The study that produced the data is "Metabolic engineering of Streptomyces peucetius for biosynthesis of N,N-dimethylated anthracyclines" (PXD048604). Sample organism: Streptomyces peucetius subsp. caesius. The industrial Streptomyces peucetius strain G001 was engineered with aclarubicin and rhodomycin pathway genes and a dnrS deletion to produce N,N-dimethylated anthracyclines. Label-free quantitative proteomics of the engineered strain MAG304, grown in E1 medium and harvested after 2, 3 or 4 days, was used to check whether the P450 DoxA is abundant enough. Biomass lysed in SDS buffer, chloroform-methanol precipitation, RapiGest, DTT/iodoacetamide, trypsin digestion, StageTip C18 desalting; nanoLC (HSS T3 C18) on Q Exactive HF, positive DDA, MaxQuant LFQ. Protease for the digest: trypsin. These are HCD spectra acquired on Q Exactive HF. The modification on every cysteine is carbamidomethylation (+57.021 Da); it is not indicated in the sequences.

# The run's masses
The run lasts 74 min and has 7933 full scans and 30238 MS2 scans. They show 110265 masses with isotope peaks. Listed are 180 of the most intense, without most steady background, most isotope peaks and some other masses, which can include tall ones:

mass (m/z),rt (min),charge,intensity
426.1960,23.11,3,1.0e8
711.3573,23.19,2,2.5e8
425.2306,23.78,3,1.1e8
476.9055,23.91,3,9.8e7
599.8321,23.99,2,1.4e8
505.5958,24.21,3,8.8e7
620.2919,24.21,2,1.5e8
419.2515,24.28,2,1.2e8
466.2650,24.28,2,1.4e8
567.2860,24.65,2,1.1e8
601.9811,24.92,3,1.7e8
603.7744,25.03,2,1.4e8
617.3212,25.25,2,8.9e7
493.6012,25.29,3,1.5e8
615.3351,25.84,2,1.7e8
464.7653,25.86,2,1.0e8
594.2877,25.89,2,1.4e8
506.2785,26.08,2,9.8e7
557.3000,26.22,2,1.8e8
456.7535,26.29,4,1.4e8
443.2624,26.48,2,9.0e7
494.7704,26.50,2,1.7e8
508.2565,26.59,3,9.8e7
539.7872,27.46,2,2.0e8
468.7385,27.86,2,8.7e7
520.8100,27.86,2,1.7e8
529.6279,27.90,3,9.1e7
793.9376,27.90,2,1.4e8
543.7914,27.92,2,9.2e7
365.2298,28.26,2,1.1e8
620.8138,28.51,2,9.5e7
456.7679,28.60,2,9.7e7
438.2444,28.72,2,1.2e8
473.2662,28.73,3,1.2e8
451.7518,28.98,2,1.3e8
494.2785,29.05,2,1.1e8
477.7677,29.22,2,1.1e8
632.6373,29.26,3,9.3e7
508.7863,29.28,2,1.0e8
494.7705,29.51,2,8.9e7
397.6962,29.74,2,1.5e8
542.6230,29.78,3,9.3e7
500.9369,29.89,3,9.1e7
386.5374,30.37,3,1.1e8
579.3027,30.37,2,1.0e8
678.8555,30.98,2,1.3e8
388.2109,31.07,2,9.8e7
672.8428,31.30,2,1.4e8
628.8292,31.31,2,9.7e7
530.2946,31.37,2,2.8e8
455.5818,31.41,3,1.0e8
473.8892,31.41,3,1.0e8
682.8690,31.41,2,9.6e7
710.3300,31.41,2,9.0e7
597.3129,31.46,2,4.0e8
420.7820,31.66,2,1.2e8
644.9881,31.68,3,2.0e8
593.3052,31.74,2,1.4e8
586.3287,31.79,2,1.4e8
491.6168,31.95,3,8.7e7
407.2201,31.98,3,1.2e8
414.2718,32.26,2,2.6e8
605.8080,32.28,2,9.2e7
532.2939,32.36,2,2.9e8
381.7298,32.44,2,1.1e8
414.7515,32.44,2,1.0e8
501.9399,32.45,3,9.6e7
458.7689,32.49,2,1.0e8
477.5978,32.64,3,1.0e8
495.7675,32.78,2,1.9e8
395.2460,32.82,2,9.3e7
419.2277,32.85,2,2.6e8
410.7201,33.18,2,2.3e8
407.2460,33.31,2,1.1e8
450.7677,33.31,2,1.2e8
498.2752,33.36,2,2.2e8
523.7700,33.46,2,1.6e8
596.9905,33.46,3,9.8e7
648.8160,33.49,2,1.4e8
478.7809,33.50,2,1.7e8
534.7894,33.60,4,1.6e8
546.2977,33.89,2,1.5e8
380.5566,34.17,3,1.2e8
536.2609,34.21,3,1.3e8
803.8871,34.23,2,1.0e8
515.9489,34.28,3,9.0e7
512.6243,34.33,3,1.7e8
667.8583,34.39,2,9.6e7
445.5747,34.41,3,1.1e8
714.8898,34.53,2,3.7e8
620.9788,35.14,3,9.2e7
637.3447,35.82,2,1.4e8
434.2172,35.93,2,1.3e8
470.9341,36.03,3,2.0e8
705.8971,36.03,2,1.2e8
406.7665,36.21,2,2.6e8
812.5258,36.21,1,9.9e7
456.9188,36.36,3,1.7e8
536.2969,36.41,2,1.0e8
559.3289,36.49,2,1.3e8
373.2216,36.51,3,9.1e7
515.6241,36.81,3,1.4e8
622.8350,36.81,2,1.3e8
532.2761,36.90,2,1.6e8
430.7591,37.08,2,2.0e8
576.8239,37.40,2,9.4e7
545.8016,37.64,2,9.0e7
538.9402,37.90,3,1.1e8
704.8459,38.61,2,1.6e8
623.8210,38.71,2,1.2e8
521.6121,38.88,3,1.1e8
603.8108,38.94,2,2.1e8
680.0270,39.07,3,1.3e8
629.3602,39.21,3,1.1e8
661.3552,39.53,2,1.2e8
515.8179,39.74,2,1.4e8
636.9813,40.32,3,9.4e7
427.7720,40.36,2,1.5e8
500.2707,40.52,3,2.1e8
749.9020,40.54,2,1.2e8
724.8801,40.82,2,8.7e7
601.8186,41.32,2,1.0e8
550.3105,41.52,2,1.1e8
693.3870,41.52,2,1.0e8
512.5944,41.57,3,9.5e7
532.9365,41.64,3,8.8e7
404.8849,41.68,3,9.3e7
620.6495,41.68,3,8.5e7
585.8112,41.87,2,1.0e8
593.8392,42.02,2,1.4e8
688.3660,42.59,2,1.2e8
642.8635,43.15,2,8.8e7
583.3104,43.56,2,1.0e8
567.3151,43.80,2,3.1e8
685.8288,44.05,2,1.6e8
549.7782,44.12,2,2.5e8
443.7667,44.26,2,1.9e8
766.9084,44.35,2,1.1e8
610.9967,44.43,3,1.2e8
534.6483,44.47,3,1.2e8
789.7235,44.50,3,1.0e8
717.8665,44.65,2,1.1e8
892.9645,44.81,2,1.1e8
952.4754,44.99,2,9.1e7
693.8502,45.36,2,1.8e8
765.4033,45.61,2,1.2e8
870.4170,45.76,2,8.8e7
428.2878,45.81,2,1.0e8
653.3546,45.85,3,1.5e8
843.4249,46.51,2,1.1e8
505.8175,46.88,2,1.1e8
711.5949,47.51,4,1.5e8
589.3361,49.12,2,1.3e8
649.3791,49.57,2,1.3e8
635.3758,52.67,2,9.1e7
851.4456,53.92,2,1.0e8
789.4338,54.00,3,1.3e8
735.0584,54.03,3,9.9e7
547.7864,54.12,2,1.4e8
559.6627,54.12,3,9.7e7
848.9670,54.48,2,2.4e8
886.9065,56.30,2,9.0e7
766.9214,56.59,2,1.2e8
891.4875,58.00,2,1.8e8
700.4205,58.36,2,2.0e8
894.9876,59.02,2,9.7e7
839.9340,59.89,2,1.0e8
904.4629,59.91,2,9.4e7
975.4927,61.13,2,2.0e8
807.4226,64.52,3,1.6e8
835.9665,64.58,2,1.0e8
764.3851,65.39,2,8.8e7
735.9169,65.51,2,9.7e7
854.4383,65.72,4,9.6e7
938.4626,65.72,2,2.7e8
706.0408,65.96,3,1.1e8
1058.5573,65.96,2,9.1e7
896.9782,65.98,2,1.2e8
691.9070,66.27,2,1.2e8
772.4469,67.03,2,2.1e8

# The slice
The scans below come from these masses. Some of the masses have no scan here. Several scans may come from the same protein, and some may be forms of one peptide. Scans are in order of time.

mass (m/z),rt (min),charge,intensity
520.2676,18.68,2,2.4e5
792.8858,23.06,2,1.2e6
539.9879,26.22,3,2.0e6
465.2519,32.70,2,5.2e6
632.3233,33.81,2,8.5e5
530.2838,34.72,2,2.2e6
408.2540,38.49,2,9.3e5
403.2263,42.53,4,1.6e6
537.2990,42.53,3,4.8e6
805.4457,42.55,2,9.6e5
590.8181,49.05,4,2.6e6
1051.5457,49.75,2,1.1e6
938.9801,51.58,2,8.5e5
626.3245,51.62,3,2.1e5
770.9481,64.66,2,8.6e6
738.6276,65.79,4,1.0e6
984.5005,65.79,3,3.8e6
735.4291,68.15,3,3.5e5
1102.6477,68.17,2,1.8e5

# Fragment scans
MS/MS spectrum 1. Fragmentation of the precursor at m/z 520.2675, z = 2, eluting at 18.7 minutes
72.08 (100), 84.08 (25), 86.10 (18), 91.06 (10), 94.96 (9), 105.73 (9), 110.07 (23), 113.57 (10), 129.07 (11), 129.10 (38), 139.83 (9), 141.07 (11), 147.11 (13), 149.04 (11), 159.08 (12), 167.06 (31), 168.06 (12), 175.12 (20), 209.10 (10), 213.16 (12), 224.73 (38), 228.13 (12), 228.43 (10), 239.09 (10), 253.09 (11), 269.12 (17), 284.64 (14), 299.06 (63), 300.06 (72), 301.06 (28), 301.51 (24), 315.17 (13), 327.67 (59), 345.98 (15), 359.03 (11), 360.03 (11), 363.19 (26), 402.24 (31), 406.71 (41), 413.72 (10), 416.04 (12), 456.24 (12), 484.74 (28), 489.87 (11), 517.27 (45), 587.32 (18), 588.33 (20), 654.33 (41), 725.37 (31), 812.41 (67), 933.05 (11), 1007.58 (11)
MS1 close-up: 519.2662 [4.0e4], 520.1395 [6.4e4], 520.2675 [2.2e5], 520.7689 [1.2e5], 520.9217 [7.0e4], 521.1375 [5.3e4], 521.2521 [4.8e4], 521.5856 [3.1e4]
What each peak is: 175.12 (y1 +R); 402.24 (y3 +IN); 517.27 (y4 +D); 654.33 (y5 +H); 327.67 (y5(2+)); 725.37 (y6 +A); 363.19 (y6(2+)); 812.41 (y7 +S); 406.71 (y7(2+)); 456.24 (y8(2+) +V); 484.74 (y9(2+) +G); 129.07 (b2 +AG); 228.13 (b3 +V); 315.17 (b4 +S); 141.07 (int. SA-18); 159.08 (int. SA); 209.10 (int. AH); 253.09 (int. HD); 72.08 (imm. V); 86.10 (imm. L/I); 110.07 (imm. H)
Call: AGVSAHDINR
How sure: 99%

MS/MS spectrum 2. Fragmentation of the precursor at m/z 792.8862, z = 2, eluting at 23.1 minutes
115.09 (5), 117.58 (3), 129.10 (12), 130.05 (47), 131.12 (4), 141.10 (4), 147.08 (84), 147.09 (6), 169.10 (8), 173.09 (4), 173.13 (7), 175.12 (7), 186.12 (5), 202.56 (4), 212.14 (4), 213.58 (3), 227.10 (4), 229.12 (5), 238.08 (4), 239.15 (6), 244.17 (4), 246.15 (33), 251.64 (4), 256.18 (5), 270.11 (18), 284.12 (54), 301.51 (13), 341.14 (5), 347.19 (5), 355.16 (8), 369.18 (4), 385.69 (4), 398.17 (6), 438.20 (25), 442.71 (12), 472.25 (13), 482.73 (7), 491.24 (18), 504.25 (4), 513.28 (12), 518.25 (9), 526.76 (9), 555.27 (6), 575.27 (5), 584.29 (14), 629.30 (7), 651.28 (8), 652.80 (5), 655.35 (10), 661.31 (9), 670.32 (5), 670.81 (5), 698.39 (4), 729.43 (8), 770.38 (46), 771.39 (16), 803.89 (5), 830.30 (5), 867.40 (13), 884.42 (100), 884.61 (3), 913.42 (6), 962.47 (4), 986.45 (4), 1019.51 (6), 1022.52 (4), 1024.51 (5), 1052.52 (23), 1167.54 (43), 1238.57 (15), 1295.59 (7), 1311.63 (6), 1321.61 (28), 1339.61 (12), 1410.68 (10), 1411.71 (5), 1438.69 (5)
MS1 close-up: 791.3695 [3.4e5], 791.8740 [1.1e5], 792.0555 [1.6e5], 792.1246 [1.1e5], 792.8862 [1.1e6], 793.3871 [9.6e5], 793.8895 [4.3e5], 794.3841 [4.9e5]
What each peak is: 147.08 (y1 +Q); 246.15 (y2 +V); 347.19 (y3 +T); 256.18 (b2 +VR); 513.28 (b4 +QE); 655.35 (b6 +AA); 770.38 (b7 +D); 385.69 (b7(2+)); 884.42 (b8 +N); 442.71 (b8(2+)); 491.24 (b9(2+) +P); 1052.52 (b10 +A); 526.76 (b10(2+)); 1167.54 (b11 +D); 1238.57 (b12 +A); 1339.61 (b13 +T); 670.32 (b13(2+)); 1438.69 (b14 +V); 130.05 (y1-17); 229.12 (y2-17); 239.15 (b2-17); 867.40 (b8-17); 482.73 (b9-17(2+)); 518.25 (b10-17(2+)); 575.27 (b11-18(2+)); 1321.61 (b13-18); 661.31 (b13-18(2+)); 1311.63 (a13); 141.10 (int. PA-28); 169.10 (int. PA); 173.09 (int. AT); 284.12 (int. PAD); 355.16 (int. PADA); 398.17 (int. ADNP); 555.27 (int. PADATV); 670.81 (b13(2+) iso1)
Call: VRQEAADNPADATVQ
How sure: 99%

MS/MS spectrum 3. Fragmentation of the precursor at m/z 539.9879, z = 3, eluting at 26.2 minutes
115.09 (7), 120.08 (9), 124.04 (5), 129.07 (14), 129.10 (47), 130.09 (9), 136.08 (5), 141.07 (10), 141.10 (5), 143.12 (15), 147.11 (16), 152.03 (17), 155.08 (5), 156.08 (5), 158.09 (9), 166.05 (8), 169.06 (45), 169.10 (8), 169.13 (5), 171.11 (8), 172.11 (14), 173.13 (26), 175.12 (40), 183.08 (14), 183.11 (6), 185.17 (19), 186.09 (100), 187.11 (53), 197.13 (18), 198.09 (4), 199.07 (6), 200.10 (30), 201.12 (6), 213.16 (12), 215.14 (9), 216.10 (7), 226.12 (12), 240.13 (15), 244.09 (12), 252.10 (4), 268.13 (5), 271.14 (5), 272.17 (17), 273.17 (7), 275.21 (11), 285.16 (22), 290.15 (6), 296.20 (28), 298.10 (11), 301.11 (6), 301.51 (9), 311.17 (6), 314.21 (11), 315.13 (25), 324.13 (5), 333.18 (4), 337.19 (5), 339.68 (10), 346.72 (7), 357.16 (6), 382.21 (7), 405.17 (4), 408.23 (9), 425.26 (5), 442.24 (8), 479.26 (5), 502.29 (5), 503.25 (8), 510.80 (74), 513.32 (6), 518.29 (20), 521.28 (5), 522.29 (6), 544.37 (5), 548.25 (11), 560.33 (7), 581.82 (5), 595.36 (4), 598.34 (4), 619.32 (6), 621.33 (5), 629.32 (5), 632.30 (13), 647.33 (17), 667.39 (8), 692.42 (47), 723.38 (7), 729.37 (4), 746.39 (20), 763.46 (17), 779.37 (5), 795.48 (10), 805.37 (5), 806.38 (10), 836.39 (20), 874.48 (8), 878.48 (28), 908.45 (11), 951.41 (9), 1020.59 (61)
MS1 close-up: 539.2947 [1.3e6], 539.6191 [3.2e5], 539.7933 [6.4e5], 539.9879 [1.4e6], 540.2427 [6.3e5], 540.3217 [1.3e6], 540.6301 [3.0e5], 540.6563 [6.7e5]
What each peak is: no assignments
Call: no reliable match

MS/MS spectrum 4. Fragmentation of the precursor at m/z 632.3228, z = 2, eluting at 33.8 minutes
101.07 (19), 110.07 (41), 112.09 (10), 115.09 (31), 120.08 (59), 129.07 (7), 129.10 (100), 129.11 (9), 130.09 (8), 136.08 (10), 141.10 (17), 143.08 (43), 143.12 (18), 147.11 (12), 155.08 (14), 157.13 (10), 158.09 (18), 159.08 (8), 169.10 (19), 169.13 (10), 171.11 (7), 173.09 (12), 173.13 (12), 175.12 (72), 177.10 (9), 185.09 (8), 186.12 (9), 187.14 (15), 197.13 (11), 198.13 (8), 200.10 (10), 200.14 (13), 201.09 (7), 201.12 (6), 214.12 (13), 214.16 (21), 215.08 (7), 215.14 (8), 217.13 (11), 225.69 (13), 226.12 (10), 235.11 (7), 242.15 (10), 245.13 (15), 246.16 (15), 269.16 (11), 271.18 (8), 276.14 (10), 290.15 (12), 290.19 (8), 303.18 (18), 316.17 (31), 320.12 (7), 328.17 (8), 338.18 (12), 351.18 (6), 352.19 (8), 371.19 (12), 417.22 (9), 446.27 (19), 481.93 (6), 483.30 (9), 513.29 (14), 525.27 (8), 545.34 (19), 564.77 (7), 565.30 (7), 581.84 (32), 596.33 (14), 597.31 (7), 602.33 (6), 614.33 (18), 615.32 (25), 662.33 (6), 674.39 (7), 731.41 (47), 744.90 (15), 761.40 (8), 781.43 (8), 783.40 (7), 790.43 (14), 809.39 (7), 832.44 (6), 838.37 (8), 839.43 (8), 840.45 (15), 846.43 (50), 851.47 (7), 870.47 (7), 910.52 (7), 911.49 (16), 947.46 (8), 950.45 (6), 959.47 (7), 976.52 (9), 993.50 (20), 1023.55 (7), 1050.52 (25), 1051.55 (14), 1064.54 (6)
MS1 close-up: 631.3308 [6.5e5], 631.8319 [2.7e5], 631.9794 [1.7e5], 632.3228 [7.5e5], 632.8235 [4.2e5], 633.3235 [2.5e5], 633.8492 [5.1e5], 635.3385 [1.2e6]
What each peak is: 175.12 (y1 +R); 246.16 (y2 +A); 446.27 (y4 +TV); 545.34 (y5 +V); 674.39 (y6 +E); 731.41 (y7 +G); 846.43 (y8 +D); 993.50 (y9 +F); 1050.52 (y10 +G); 143.08 (b2 +AA); 214.12 (b3 +A); 158.09 (y1-17); 115.09 (a2); 186.12 (a3); 200.10 (int. AAG); 276.14 (int. AGF); 320.12 (int. GFD); 112.09 (imm. R-17); 120.08 (imm. F); 129.11 (imm. R)
Call: AAAGFDGEVTVAR
How sure: 99%

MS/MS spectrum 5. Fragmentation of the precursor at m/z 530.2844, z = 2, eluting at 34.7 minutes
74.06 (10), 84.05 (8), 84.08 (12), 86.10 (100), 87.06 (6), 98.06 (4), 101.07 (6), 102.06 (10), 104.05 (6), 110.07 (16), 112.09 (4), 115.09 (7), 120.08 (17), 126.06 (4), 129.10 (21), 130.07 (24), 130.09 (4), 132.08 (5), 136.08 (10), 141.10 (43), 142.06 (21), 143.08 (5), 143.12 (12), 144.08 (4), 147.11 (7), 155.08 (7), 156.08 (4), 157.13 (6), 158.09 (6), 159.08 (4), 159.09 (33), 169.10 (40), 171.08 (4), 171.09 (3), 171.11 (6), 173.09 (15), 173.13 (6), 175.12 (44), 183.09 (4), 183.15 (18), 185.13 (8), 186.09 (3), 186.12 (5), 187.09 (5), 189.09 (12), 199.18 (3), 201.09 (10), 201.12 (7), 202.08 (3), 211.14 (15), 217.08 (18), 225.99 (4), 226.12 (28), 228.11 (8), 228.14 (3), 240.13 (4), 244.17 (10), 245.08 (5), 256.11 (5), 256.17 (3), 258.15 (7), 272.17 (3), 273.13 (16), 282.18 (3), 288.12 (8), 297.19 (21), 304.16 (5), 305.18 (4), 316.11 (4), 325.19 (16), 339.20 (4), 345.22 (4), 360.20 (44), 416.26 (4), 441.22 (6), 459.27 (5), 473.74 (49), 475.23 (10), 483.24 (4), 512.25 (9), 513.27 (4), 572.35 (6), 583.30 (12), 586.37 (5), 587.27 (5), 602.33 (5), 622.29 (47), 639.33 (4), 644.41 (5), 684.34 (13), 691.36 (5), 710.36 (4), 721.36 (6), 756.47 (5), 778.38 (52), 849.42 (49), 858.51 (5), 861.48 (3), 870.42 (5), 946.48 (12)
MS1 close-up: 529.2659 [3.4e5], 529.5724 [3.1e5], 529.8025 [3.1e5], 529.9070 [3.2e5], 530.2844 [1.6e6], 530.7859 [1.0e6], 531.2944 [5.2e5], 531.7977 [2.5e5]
What each peak is: 175.12 (y1 +R); 360.20 (y3 +GQ); 475.23 (y4 +D); 622.29 (y5 +F); 721.36 (y6 +V); 778.38 (y7 +G); 849.42 (y8 +A); 946.48 (y9 +P); 473.74 (y9(2+)); 211.14 (b2 +IP); 282.18 (b3 +A); 339.20 (b4 +G); 158.09 (y1-17); 183.15 (a2); 226.12 (int. PAG); 228.14 (int. AGV); 304.16 (int. GVF); 325.19 (int. PAGV); 84.05 (imm. Q-17); 86.10 (imm. L/I); 101.07 (imm. Q); 112.09 (imm. R-17); 120.08 (imm. F)
Call: IPAGVFDGQR
How sure: 99%

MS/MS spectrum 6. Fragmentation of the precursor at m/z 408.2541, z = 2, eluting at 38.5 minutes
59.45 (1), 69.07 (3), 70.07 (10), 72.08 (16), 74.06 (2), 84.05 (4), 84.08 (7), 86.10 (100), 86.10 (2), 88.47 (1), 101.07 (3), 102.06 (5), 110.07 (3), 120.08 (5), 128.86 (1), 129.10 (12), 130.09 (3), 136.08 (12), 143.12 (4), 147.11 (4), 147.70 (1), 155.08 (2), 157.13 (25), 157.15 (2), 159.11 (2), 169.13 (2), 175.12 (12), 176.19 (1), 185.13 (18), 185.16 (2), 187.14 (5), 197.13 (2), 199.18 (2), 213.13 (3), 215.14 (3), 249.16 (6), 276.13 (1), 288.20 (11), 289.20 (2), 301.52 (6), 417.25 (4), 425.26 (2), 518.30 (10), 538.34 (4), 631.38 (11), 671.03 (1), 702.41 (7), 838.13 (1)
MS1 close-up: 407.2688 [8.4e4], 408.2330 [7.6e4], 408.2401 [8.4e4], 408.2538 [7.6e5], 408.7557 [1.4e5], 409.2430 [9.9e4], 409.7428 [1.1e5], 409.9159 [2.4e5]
What each peak is: 175.12 (y1 +R); 288.20 (y2 +L); 417.25 (y3 +E); 518.30 (y4 +T); 631.38 (y5 +L); 702.41 (y6 +A); 185.13 (b2 +IA); 157.13 (a2); 187.14 (int. LT-28); 197.13 (int. LT-18); 215.14 (int. LT); 74.06 (imm. T); 84.05 (imm. E-18); 86.10 (imm. L/I); 102.06 (imm. E)
Call: IALTELR
How sure: 80%
Lower-ranked matches: LALTELR, probability 10%; LAITEIR, probability 10%
Mass alone cannot separate the I and L versions.

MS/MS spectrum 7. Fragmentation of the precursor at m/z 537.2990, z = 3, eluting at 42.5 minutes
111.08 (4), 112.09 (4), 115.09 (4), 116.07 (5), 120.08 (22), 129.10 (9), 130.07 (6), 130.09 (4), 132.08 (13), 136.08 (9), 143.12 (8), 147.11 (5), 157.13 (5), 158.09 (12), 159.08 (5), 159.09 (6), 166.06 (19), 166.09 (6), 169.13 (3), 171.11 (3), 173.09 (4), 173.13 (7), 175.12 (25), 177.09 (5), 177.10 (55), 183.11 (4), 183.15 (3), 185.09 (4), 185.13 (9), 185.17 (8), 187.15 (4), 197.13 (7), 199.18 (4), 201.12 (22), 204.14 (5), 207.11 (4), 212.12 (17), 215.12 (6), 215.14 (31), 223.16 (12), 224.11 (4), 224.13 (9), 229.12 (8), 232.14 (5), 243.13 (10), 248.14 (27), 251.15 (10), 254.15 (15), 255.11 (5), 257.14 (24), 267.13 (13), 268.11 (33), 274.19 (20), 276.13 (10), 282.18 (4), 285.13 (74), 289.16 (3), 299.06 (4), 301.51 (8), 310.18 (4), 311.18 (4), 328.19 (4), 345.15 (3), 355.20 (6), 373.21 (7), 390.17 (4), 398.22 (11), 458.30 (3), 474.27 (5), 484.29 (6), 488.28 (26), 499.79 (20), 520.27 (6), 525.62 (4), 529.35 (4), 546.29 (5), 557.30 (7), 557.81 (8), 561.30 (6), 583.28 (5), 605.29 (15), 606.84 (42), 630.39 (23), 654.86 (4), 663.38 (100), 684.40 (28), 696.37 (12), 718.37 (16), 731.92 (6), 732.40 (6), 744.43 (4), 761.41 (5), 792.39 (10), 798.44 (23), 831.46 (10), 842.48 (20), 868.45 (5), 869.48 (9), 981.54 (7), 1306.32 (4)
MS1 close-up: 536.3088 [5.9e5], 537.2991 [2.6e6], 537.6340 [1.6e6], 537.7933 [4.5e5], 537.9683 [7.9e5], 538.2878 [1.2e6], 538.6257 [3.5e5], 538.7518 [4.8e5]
What each peak is: 175.12 (y1 +R); 232.14 (y2 +G); 458.30 (y4 +LL); 529.35 (y5 +A); 630.39 (y6 +T); 373.21 (y7(2+) +D); 842.48 (y8 +P); 499.79 (y9(2+) +R); 557.30 (y10(2+) +D); 606.84 (y11(2+) +V); 663.38 (y12(2+) +L); 731.92 (y13(2+) +H); 488.28 (y13(3+)); 285.13 (b2 +FH); 398.22 (b3 +L); 158.09 (y1-17); 215.12 (y2-17); 654.86 (y12-17(2+)); 257.14 (a2); 484.29 (int. LVDR); 112.09 (imm. R-17); 120.08 (imm. F); 557.81 (y10(2+) iso1)
Call: FHLVDRPDTALLGR
How sure: 99%

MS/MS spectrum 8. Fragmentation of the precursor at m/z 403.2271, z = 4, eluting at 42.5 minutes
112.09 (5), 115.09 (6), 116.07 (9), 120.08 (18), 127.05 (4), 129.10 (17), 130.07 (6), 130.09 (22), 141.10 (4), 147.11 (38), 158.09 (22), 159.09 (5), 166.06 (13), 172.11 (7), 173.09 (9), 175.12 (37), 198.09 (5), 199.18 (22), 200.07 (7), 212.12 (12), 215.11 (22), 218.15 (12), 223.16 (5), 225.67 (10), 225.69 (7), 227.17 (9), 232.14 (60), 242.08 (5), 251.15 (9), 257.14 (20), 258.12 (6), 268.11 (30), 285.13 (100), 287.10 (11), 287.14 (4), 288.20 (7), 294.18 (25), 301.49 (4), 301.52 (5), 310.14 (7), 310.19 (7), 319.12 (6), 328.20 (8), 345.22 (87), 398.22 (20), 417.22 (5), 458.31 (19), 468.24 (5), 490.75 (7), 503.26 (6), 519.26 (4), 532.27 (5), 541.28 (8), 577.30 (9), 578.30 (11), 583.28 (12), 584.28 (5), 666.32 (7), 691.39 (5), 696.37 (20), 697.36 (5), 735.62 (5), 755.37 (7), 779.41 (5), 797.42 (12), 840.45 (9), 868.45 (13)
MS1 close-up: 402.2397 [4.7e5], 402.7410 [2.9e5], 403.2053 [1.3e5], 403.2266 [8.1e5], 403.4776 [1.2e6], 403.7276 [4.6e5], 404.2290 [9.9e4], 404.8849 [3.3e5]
Same neutral mass as scan 7, at another charge and at about the same time. Recurring here: scan 7's b2, b3, y1, y2 and y4.
What each peak is: 175.12 (y1 +R); 232.14 (y2 +G); 345.22 (y3 +L); 458.31 (y4 +L); 285.13 (b2 +FH); 398.22 (b3 +L); 490.75 (b8(2+)); 541.28 (b9(2+) +T); 158.09 (y1-17); 215.11 (y2-17); 328.20 (y3-17); 532.27 (b9-18(2+)); 257.14 (a2); 173.09 (int. TA); 199.18 (int. LL-28); 223.16 (int. HL-28); 227.17 (int. LL); 251.15 (int. HL); 112.09 (imm. R-17); 120.08 (imm. F)
Call: FHLVDRPDTALLGR
How sure: 99%

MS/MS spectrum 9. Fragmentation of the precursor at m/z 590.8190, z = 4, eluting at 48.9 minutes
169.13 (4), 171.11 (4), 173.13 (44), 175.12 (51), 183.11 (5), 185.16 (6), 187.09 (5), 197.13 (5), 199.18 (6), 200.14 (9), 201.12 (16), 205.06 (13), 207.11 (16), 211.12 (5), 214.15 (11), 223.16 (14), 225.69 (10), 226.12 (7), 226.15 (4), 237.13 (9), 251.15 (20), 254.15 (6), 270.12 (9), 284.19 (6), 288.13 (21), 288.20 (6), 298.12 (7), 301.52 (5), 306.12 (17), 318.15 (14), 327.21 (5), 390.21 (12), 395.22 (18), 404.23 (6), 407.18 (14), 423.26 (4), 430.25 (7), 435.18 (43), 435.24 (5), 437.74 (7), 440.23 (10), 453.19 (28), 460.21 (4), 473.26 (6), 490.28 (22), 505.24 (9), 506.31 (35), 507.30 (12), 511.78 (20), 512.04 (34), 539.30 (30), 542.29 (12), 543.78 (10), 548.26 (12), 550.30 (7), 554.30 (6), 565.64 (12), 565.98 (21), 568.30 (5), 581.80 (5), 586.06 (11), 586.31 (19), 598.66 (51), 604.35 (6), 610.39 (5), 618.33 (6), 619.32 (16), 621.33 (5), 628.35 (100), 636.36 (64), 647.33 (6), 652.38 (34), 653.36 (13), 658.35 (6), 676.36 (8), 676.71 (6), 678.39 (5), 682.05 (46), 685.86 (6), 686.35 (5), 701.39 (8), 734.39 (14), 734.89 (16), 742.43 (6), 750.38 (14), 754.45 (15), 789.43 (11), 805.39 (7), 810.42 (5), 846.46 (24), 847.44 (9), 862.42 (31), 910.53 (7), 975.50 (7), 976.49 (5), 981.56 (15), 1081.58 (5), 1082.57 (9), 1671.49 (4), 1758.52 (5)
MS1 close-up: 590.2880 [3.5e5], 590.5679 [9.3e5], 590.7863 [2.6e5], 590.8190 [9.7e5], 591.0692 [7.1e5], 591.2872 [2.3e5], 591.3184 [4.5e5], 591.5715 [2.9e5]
What each peak is: no assignments
Call: no confident match

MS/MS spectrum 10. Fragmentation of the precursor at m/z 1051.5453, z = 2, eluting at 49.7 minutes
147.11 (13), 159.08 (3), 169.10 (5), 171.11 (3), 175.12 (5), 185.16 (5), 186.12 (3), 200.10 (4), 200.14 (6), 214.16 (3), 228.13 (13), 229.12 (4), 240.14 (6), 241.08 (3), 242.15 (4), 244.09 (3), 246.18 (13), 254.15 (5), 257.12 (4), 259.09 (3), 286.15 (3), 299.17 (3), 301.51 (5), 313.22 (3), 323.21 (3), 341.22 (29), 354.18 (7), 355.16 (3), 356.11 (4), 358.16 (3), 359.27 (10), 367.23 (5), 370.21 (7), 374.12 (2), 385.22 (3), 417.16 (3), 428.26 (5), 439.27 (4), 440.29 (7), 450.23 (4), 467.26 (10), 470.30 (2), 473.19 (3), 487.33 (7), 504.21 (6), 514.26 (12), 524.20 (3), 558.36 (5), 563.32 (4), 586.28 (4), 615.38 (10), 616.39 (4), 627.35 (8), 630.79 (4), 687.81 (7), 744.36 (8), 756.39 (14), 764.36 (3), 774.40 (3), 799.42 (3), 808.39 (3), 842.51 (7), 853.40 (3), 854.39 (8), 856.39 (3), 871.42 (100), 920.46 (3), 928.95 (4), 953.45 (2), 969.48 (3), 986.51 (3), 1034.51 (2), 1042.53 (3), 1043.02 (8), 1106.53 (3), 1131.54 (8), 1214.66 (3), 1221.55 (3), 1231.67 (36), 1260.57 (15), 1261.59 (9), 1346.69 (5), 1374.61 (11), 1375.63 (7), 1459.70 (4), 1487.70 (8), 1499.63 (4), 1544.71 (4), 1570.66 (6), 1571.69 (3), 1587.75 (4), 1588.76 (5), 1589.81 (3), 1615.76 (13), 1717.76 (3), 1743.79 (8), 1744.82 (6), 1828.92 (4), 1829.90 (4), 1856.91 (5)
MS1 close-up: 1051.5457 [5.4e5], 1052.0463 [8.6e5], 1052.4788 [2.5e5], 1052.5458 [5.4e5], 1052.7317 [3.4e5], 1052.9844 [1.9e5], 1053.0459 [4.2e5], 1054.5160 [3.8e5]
What each peak is: 147.11 (y1 +K); 246.18 (y2 +V); 359.27 (y3 +L); 487.33 (y4 +Q); 558.36 (y5 +A); 615.38 (y6 +G); 842.51 (y8 +NL); 1231.67 (y11 +PYE); 1346.69 (y12 +D); 286.15 (b2 +RE); 385.22 (b3 +V); 514.26 (b4 +E); 627.35 (b5 +I); 756.39 (b6 +E); 871.42 (b7 +D); 1131.54 (b9 +PY); 1260.57 (b10 +E); 630.79 (b10(2+)); 1374.61 (b11 +N); 687.81 (b11(2+)); 1487.70 (b12 +L); 744.36 (b12(2+)); 1544.71 (b13 +G); 1615.76 (b14 +A); 808.39 (b14(2+)); 1743.79 (b15 +Q); 1856.91 (b16 +L); 928.95 (b16(2+)); 470.30 (y4-17); 1214.66 (y11-17); 853.40 (b7-18); 854.39 (b7-17); 764.36 (b13-17(2+)); 969.48 (b17-18(2+)); 1459.70 (a12); 1587.75 (a14); 1042.53 (precursor-18(2+)); 1043.02 (precursor-17(2+)); 171.11 (int. LG); 200.10 (int. AQ); 200.14 (int. NL-28); 214.16 (int. QL-28); 228.13 (int. NL); 229.12 (int. EV); 242.15 (int. QL); 244.09 (int. EN); 257.12 (int. GAQ); 341.22 (int. QLV); 358.16 (int. EVE); 370.21 (int. LGAQ); 504.21 (int. PYEN); 1588.76 (a14 iso1)
Call: REVEIEDPYENLGAQLVK
How sure: 99%

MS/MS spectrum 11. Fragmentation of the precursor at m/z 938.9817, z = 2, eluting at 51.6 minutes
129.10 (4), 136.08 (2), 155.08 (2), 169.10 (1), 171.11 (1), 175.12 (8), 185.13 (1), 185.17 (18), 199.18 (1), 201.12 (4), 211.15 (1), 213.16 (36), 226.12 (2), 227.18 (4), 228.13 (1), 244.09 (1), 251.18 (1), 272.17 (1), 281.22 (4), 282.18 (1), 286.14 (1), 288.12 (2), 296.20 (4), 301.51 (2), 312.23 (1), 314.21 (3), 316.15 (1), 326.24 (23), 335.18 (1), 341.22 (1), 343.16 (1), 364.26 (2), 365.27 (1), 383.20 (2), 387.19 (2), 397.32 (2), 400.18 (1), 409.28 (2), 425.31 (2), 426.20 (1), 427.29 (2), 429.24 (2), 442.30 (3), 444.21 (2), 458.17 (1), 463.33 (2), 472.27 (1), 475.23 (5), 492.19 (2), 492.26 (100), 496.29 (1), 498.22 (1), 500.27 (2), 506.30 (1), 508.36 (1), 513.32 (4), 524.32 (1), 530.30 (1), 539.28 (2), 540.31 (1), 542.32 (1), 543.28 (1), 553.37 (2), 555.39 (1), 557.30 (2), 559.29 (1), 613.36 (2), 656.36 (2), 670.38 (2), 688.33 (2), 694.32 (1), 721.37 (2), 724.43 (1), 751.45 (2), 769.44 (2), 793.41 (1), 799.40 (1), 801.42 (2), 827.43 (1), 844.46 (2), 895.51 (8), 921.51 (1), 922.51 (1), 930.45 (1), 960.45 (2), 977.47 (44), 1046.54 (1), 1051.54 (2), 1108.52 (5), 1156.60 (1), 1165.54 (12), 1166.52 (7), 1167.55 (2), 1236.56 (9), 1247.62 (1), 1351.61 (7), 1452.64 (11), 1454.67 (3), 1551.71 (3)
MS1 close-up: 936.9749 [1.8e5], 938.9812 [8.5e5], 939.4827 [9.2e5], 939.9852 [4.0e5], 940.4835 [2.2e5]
What each peak is: 175.12 (y1 +R); 492.26 (y4 +PGY); 694.32 (y6 +SD); 977.47 (y9 +PSV); 1108.52 (y10 +M); 1165.54 (y11 +G); 1236.56 (y12 +A); 1351.61 (y13 +D); 1452.64 (y14 +T); 1551.71 (y15 +V); 213.16 (b2 +VL); 326.24 (b3 +L); 425.31 (b4 +V); 769.44 (b8); 475.23 (y4-17); 960.45 (y9-17); 508.36 (b5-18); 751.45 (b8-18); 185.17 (a2); 397.32 (a4); 155.08 (int. PG); 199.18 (int. LL-28); 201.12 (int. VT); 227.18 (int. LL); 244.09 (int. DAG); 288.12 (int. TDA); 296.20 (int. LVT-18); 314.21 (int. LVT); 316.15 (int. VTD); 387.19 (int. VTDA); 427.29 (int. LLVT); 429.24 (int. LVTD); 136.08 (imm. Y)
Call: VLLVTDAGMPSVSDPGYR
How sure: 99%

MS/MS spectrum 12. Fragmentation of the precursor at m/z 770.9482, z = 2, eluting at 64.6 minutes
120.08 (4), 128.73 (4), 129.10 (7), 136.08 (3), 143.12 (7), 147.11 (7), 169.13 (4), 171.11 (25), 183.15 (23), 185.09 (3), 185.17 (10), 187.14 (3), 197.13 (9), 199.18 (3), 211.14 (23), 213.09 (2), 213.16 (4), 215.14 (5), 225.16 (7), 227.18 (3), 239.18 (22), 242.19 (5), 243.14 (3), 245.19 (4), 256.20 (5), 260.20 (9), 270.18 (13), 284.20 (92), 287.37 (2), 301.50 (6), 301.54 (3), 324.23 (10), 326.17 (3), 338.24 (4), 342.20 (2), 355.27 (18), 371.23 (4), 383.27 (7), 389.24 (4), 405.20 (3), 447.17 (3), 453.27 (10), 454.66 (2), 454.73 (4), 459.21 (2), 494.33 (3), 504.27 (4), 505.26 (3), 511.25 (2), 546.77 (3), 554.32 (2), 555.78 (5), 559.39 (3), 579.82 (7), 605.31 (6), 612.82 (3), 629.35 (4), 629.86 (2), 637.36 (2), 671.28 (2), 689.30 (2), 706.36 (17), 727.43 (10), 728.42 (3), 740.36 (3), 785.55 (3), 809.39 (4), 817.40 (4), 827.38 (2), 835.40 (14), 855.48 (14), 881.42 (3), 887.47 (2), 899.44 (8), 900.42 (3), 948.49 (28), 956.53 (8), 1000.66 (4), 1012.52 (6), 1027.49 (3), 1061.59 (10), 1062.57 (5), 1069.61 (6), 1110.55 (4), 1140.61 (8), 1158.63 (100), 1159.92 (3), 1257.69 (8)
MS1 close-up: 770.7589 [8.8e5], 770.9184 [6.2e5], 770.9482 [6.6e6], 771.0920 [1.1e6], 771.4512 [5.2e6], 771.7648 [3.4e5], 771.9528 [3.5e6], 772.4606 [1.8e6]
What each peak is: 147.11 (y1 +K); 260.20 (y2 +L); 389.24 (y3 +E); 504.27 (y4 +D); 605.31 (y5 +T); 706.36 (y6 +T); 835.40 (y7 +E); 948.49 (y8 +L); 1158.63 (y10 +PL); 579.82 (y10(2+)); 1257.69 (y11 +V); 629.35 (y11(2+)); 171.11 (b2 +IG); 284.20 (b3 +I); 383.27 (b4 +V); 129.10 (y1-18); 242.19 (y2-18); 371.23 (y3-18); 817.40 (y7-18); 1140.61 (y10-18); 143.12 (a2); 256.20 (a3); 355.27 (a4); 169.13 (int. VP-28); 183.15 (int. PL-28); 185.17 (int. IV-28); 197.13 (int. VP); 199.18 (int. LL-28); 211.14 (int. PL); 213.16 (int. IV); 215.14 (int. LE-28); 227.18 (int. LL); 243.14 (int. LE); 270.18 (int. GIV); 324.23 (int. PLL); 447.17 (int. ETTD); 453.27 (int. PLLE); 459.21 (int. TDEL); 554.32 (int. PLLET)
Call: IGIVPLLETTDELK
How sure: 99%

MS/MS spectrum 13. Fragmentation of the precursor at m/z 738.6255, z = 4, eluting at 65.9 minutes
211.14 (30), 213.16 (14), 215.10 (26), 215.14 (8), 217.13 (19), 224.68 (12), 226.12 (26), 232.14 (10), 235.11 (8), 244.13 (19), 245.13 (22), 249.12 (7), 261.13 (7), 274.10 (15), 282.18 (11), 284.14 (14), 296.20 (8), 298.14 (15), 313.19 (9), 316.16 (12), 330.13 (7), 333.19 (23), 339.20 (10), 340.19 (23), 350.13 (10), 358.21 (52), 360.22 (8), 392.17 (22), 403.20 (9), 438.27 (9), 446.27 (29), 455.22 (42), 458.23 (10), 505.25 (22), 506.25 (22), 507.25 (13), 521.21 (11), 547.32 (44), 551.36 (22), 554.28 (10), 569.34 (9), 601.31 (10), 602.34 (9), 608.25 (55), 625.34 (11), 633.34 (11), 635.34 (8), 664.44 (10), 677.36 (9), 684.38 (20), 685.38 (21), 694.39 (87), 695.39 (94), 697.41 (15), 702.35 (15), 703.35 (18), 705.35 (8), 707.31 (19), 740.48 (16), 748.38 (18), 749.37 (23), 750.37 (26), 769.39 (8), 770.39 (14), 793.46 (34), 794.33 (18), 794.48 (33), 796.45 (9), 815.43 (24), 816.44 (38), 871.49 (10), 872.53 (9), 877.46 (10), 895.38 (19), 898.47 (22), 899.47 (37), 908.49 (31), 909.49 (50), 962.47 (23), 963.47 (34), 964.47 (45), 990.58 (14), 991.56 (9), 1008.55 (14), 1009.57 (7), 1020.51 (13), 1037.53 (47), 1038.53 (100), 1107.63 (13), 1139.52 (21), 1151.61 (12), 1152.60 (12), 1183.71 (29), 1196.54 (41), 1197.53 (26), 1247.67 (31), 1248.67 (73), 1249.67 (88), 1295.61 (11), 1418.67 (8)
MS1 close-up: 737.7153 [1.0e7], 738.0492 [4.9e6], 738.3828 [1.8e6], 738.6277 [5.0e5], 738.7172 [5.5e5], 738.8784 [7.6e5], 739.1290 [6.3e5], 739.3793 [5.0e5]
What each peak is: 392.17 (y3 +GCR); 521.21 (y4 +E); 608.25 (y5 +S); 707.31 (y6 +V); 794.33 (y7 +S); 895.38 (y8 +T); 1139.52 (y10 +PF); 1196.54 (y11 +G); 1295.61 (y12 +V); 213.16 (b2 +IV); 438.27 (b5 +GPA); 551.36 (b6 +I); 664.44 (b7 +I); 1107.63 (b12); 963.47 (y18-18(2+)); 990.58 (b11-18)
Call: IVGPAIIGADTVISDAYVGPFTSVSEGCR
How sure: 90%
Probable co-eluting peptide: DVDKPFLM[Oxidation]PIEDVFTITGR (3+, m/z 737.05): 215.10 (b2); 232.14 (y2); 330.13 (b3); 333.19 (y3); 446.27 (y4); 458.23 (b4); 547.32 (y5); 694.39 (y6); 702.35 (b6); 793.46 (y7); 815.43 (b7); 908.49 (y8); 1037.53 (y9); 1247.67 (y11)

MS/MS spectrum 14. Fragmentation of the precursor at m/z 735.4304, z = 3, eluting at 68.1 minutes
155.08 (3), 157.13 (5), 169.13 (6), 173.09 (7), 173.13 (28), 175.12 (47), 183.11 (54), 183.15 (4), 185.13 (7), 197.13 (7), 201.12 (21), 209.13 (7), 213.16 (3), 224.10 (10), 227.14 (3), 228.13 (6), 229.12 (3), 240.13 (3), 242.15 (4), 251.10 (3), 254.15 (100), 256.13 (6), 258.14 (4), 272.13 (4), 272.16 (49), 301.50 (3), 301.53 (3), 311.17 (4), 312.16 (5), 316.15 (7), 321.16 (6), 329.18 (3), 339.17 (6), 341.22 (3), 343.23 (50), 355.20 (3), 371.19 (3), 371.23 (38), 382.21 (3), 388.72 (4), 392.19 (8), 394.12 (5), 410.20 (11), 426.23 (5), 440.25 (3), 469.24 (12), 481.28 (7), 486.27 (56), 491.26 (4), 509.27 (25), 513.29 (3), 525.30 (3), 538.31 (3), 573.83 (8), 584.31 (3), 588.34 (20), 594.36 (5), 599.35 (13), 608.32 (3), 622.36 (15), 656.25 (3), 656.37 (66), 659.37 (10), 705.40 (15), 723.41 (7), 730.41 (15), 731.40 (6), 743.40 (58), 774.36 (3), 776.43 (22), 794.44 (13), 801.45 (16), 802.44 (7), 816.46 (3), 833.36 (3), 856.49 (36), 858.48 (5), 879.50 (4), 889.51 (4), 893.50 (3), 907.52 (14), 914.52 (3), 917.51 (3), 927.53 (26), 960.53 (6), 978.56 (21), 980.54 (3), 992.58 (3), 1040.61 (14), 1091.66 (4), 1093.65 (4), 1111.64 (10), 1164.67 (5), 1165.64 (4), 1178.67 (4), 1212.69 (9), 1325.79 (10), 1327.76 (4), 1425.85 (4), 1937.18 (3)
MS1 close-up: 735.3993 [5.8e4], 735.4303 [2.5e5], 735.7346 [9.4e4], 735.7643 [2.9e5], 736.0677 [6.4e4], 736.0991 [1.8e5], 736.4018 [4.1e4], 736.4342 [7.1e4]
What each peak is: 175.12 (y1 +R); 486.27 (y4 +PVD); 599.35 (y5 +L); 656.37 (y6 +G); 743.40 (y7 +S); 856.49 (y8 +L); 927.53 (y9 +A); 1040.61 (y10 +L); 1111.64 (y11 +A); 1212.69 (y12 +T); 1325.79 (y13 +L); 201.12 (b2 +VT); 272.16 (b3 +A); 371.23 (b4 +V); 525.30 (b6 +PG); 622.36 (b7 +P); 879.50 (b10 +SAV); 992.58 (b11 +L); 1164.67 (b13 +TA); 469.24 (y4-17); 183.11 (b2-18); 254.15 (b3-18); 173.13 (a2); 343.23 (a4); 594.36 (a7); 155.08 (int. PG); 157.13 (int. AL-28); 169.13 (int. VP-28); 173.09 (int. TA); 185.13 (int. AL); 197.13 (int. VP); 213.16 (int. VL); 240.13 (int. SAV-18); 256.13 (int. PSA); 258.14 (int. SAV); 312.16 (int. PVD); 329.18 (int. ALSG); 339.17 (int. PGPS); 355.20 (int. PSAV); 410.20 (int. PGPSA); 509.27 (int. PGPSAV)
Call: VTAVPGPSAVLTALALSGLPVDR
How sure: 99%

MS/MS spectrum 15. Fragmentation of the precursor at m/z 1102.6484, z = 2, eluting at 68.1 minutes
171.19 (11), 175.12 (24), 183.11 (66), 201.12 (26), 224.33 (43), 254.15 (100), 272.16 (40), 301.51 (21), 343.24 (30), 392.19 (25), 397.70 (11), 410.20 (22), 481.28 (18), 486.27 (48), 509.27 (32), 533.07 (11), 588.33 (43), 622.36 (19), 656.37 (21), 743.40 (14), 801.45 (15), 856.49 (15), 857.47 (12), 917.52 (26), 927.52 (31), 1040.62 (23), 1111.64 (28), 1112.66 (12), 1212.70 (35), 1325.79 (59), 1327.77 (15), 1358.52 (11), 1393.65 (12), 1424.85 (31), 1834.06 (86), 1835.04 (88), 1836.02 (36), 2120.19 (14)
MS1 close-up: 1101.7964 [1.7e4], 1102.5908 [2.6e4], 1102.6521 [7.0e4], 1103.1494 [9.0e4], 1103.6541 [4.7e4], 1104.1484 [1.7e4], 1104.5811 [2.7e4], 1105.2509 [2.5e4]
Same neutral mass as scan 14, in a different charge state and at about the same time. Shared peaks include that scan's y6, y7, y8, y9, y10, y11, y12 and y13.
What each peak is: 175.12 (y1 +R); 486.27 (y4 +PVD); 656.37 (y6 +GL); 743.40 (y7 +S); 856.49 (y8 +L); 927.52 (y9 +A); 1040.62 (y10 +L); 1111.64 (y11 +A); 1212.70 (y12 +T); 1325.79 (y13 +L); 1424.85 (y14 +V); 1834.06 (y19); 917.52 (y19(2+)); 201.12 (b2 +VT); 272.16 (b3 +A); 622.36 (b7); 183.11 (b2-18); 254.15 (b3-18); 410.20 (int. PGPSA); 509.27 (int. PGPSAV)
Call: VTAVPGPSAVLTALALSGLPVDR
How sure: 90%

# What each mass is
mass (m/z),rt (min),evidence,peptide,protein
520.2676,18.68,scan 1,AGVSAHDINR,rnz
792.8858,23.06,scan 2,VRQEAADNPADATVQ,-
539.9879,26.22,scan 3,unlabelled,-
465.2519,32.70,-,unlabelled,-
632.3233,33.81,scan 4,AAAGFDGEVTVAR,rnz
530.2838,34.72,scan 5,IPAGVFDGQR,-
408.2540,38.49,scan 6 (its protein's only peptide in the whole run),IALTELR (I or L uncertain),dnmZ (rests on one peptide)
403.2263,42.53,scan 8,FHLVDRPDTALLGR,-
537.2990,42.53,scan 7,FHLVDRPDTALLGR,-
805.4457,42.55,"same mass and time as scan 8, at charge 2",FHLVDRPDTALLGR,-
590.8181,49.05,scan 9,unlabelled,-
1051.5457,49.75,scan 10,REVEIEDPYENLGAQLVK,-
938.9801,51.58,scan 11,VLLVTDAGMPSVSDPGYR,rsmI
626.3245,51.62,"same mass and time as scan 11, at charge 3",VLLVTDAGMPSVSDPGYR,rsmI
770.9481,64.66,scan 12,IGIVPLLETTDELK,-
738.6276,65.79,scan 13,IVGPAIIGADTVISDAYVGPFTSVSEGCR,-
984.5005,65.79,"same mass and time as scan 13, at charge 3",IVGPAIIGADTVISDAYVGPFTSVSEGCR,-
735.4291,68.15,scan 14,VTAVPGPSAVLTALALSGLPVDR,rsmI
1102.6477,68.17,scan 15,VTAVPGPSAVLTALALSGLPVDR,rsmI

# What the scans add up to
- Scans 1 and 4: 2 peptides of Ribonuclease Z (rnz, A0ABY6I506). These scans cover residues 49-58 and 280-292 of its 303 residues.
- Scans 11, 14 and 15: 2 peptides of Ribosomal RNA small subunit methyltransferase I (rsmI, A0ABY6I9D1). These scans cover residues 83-100 and 112-134 of its 295 residues.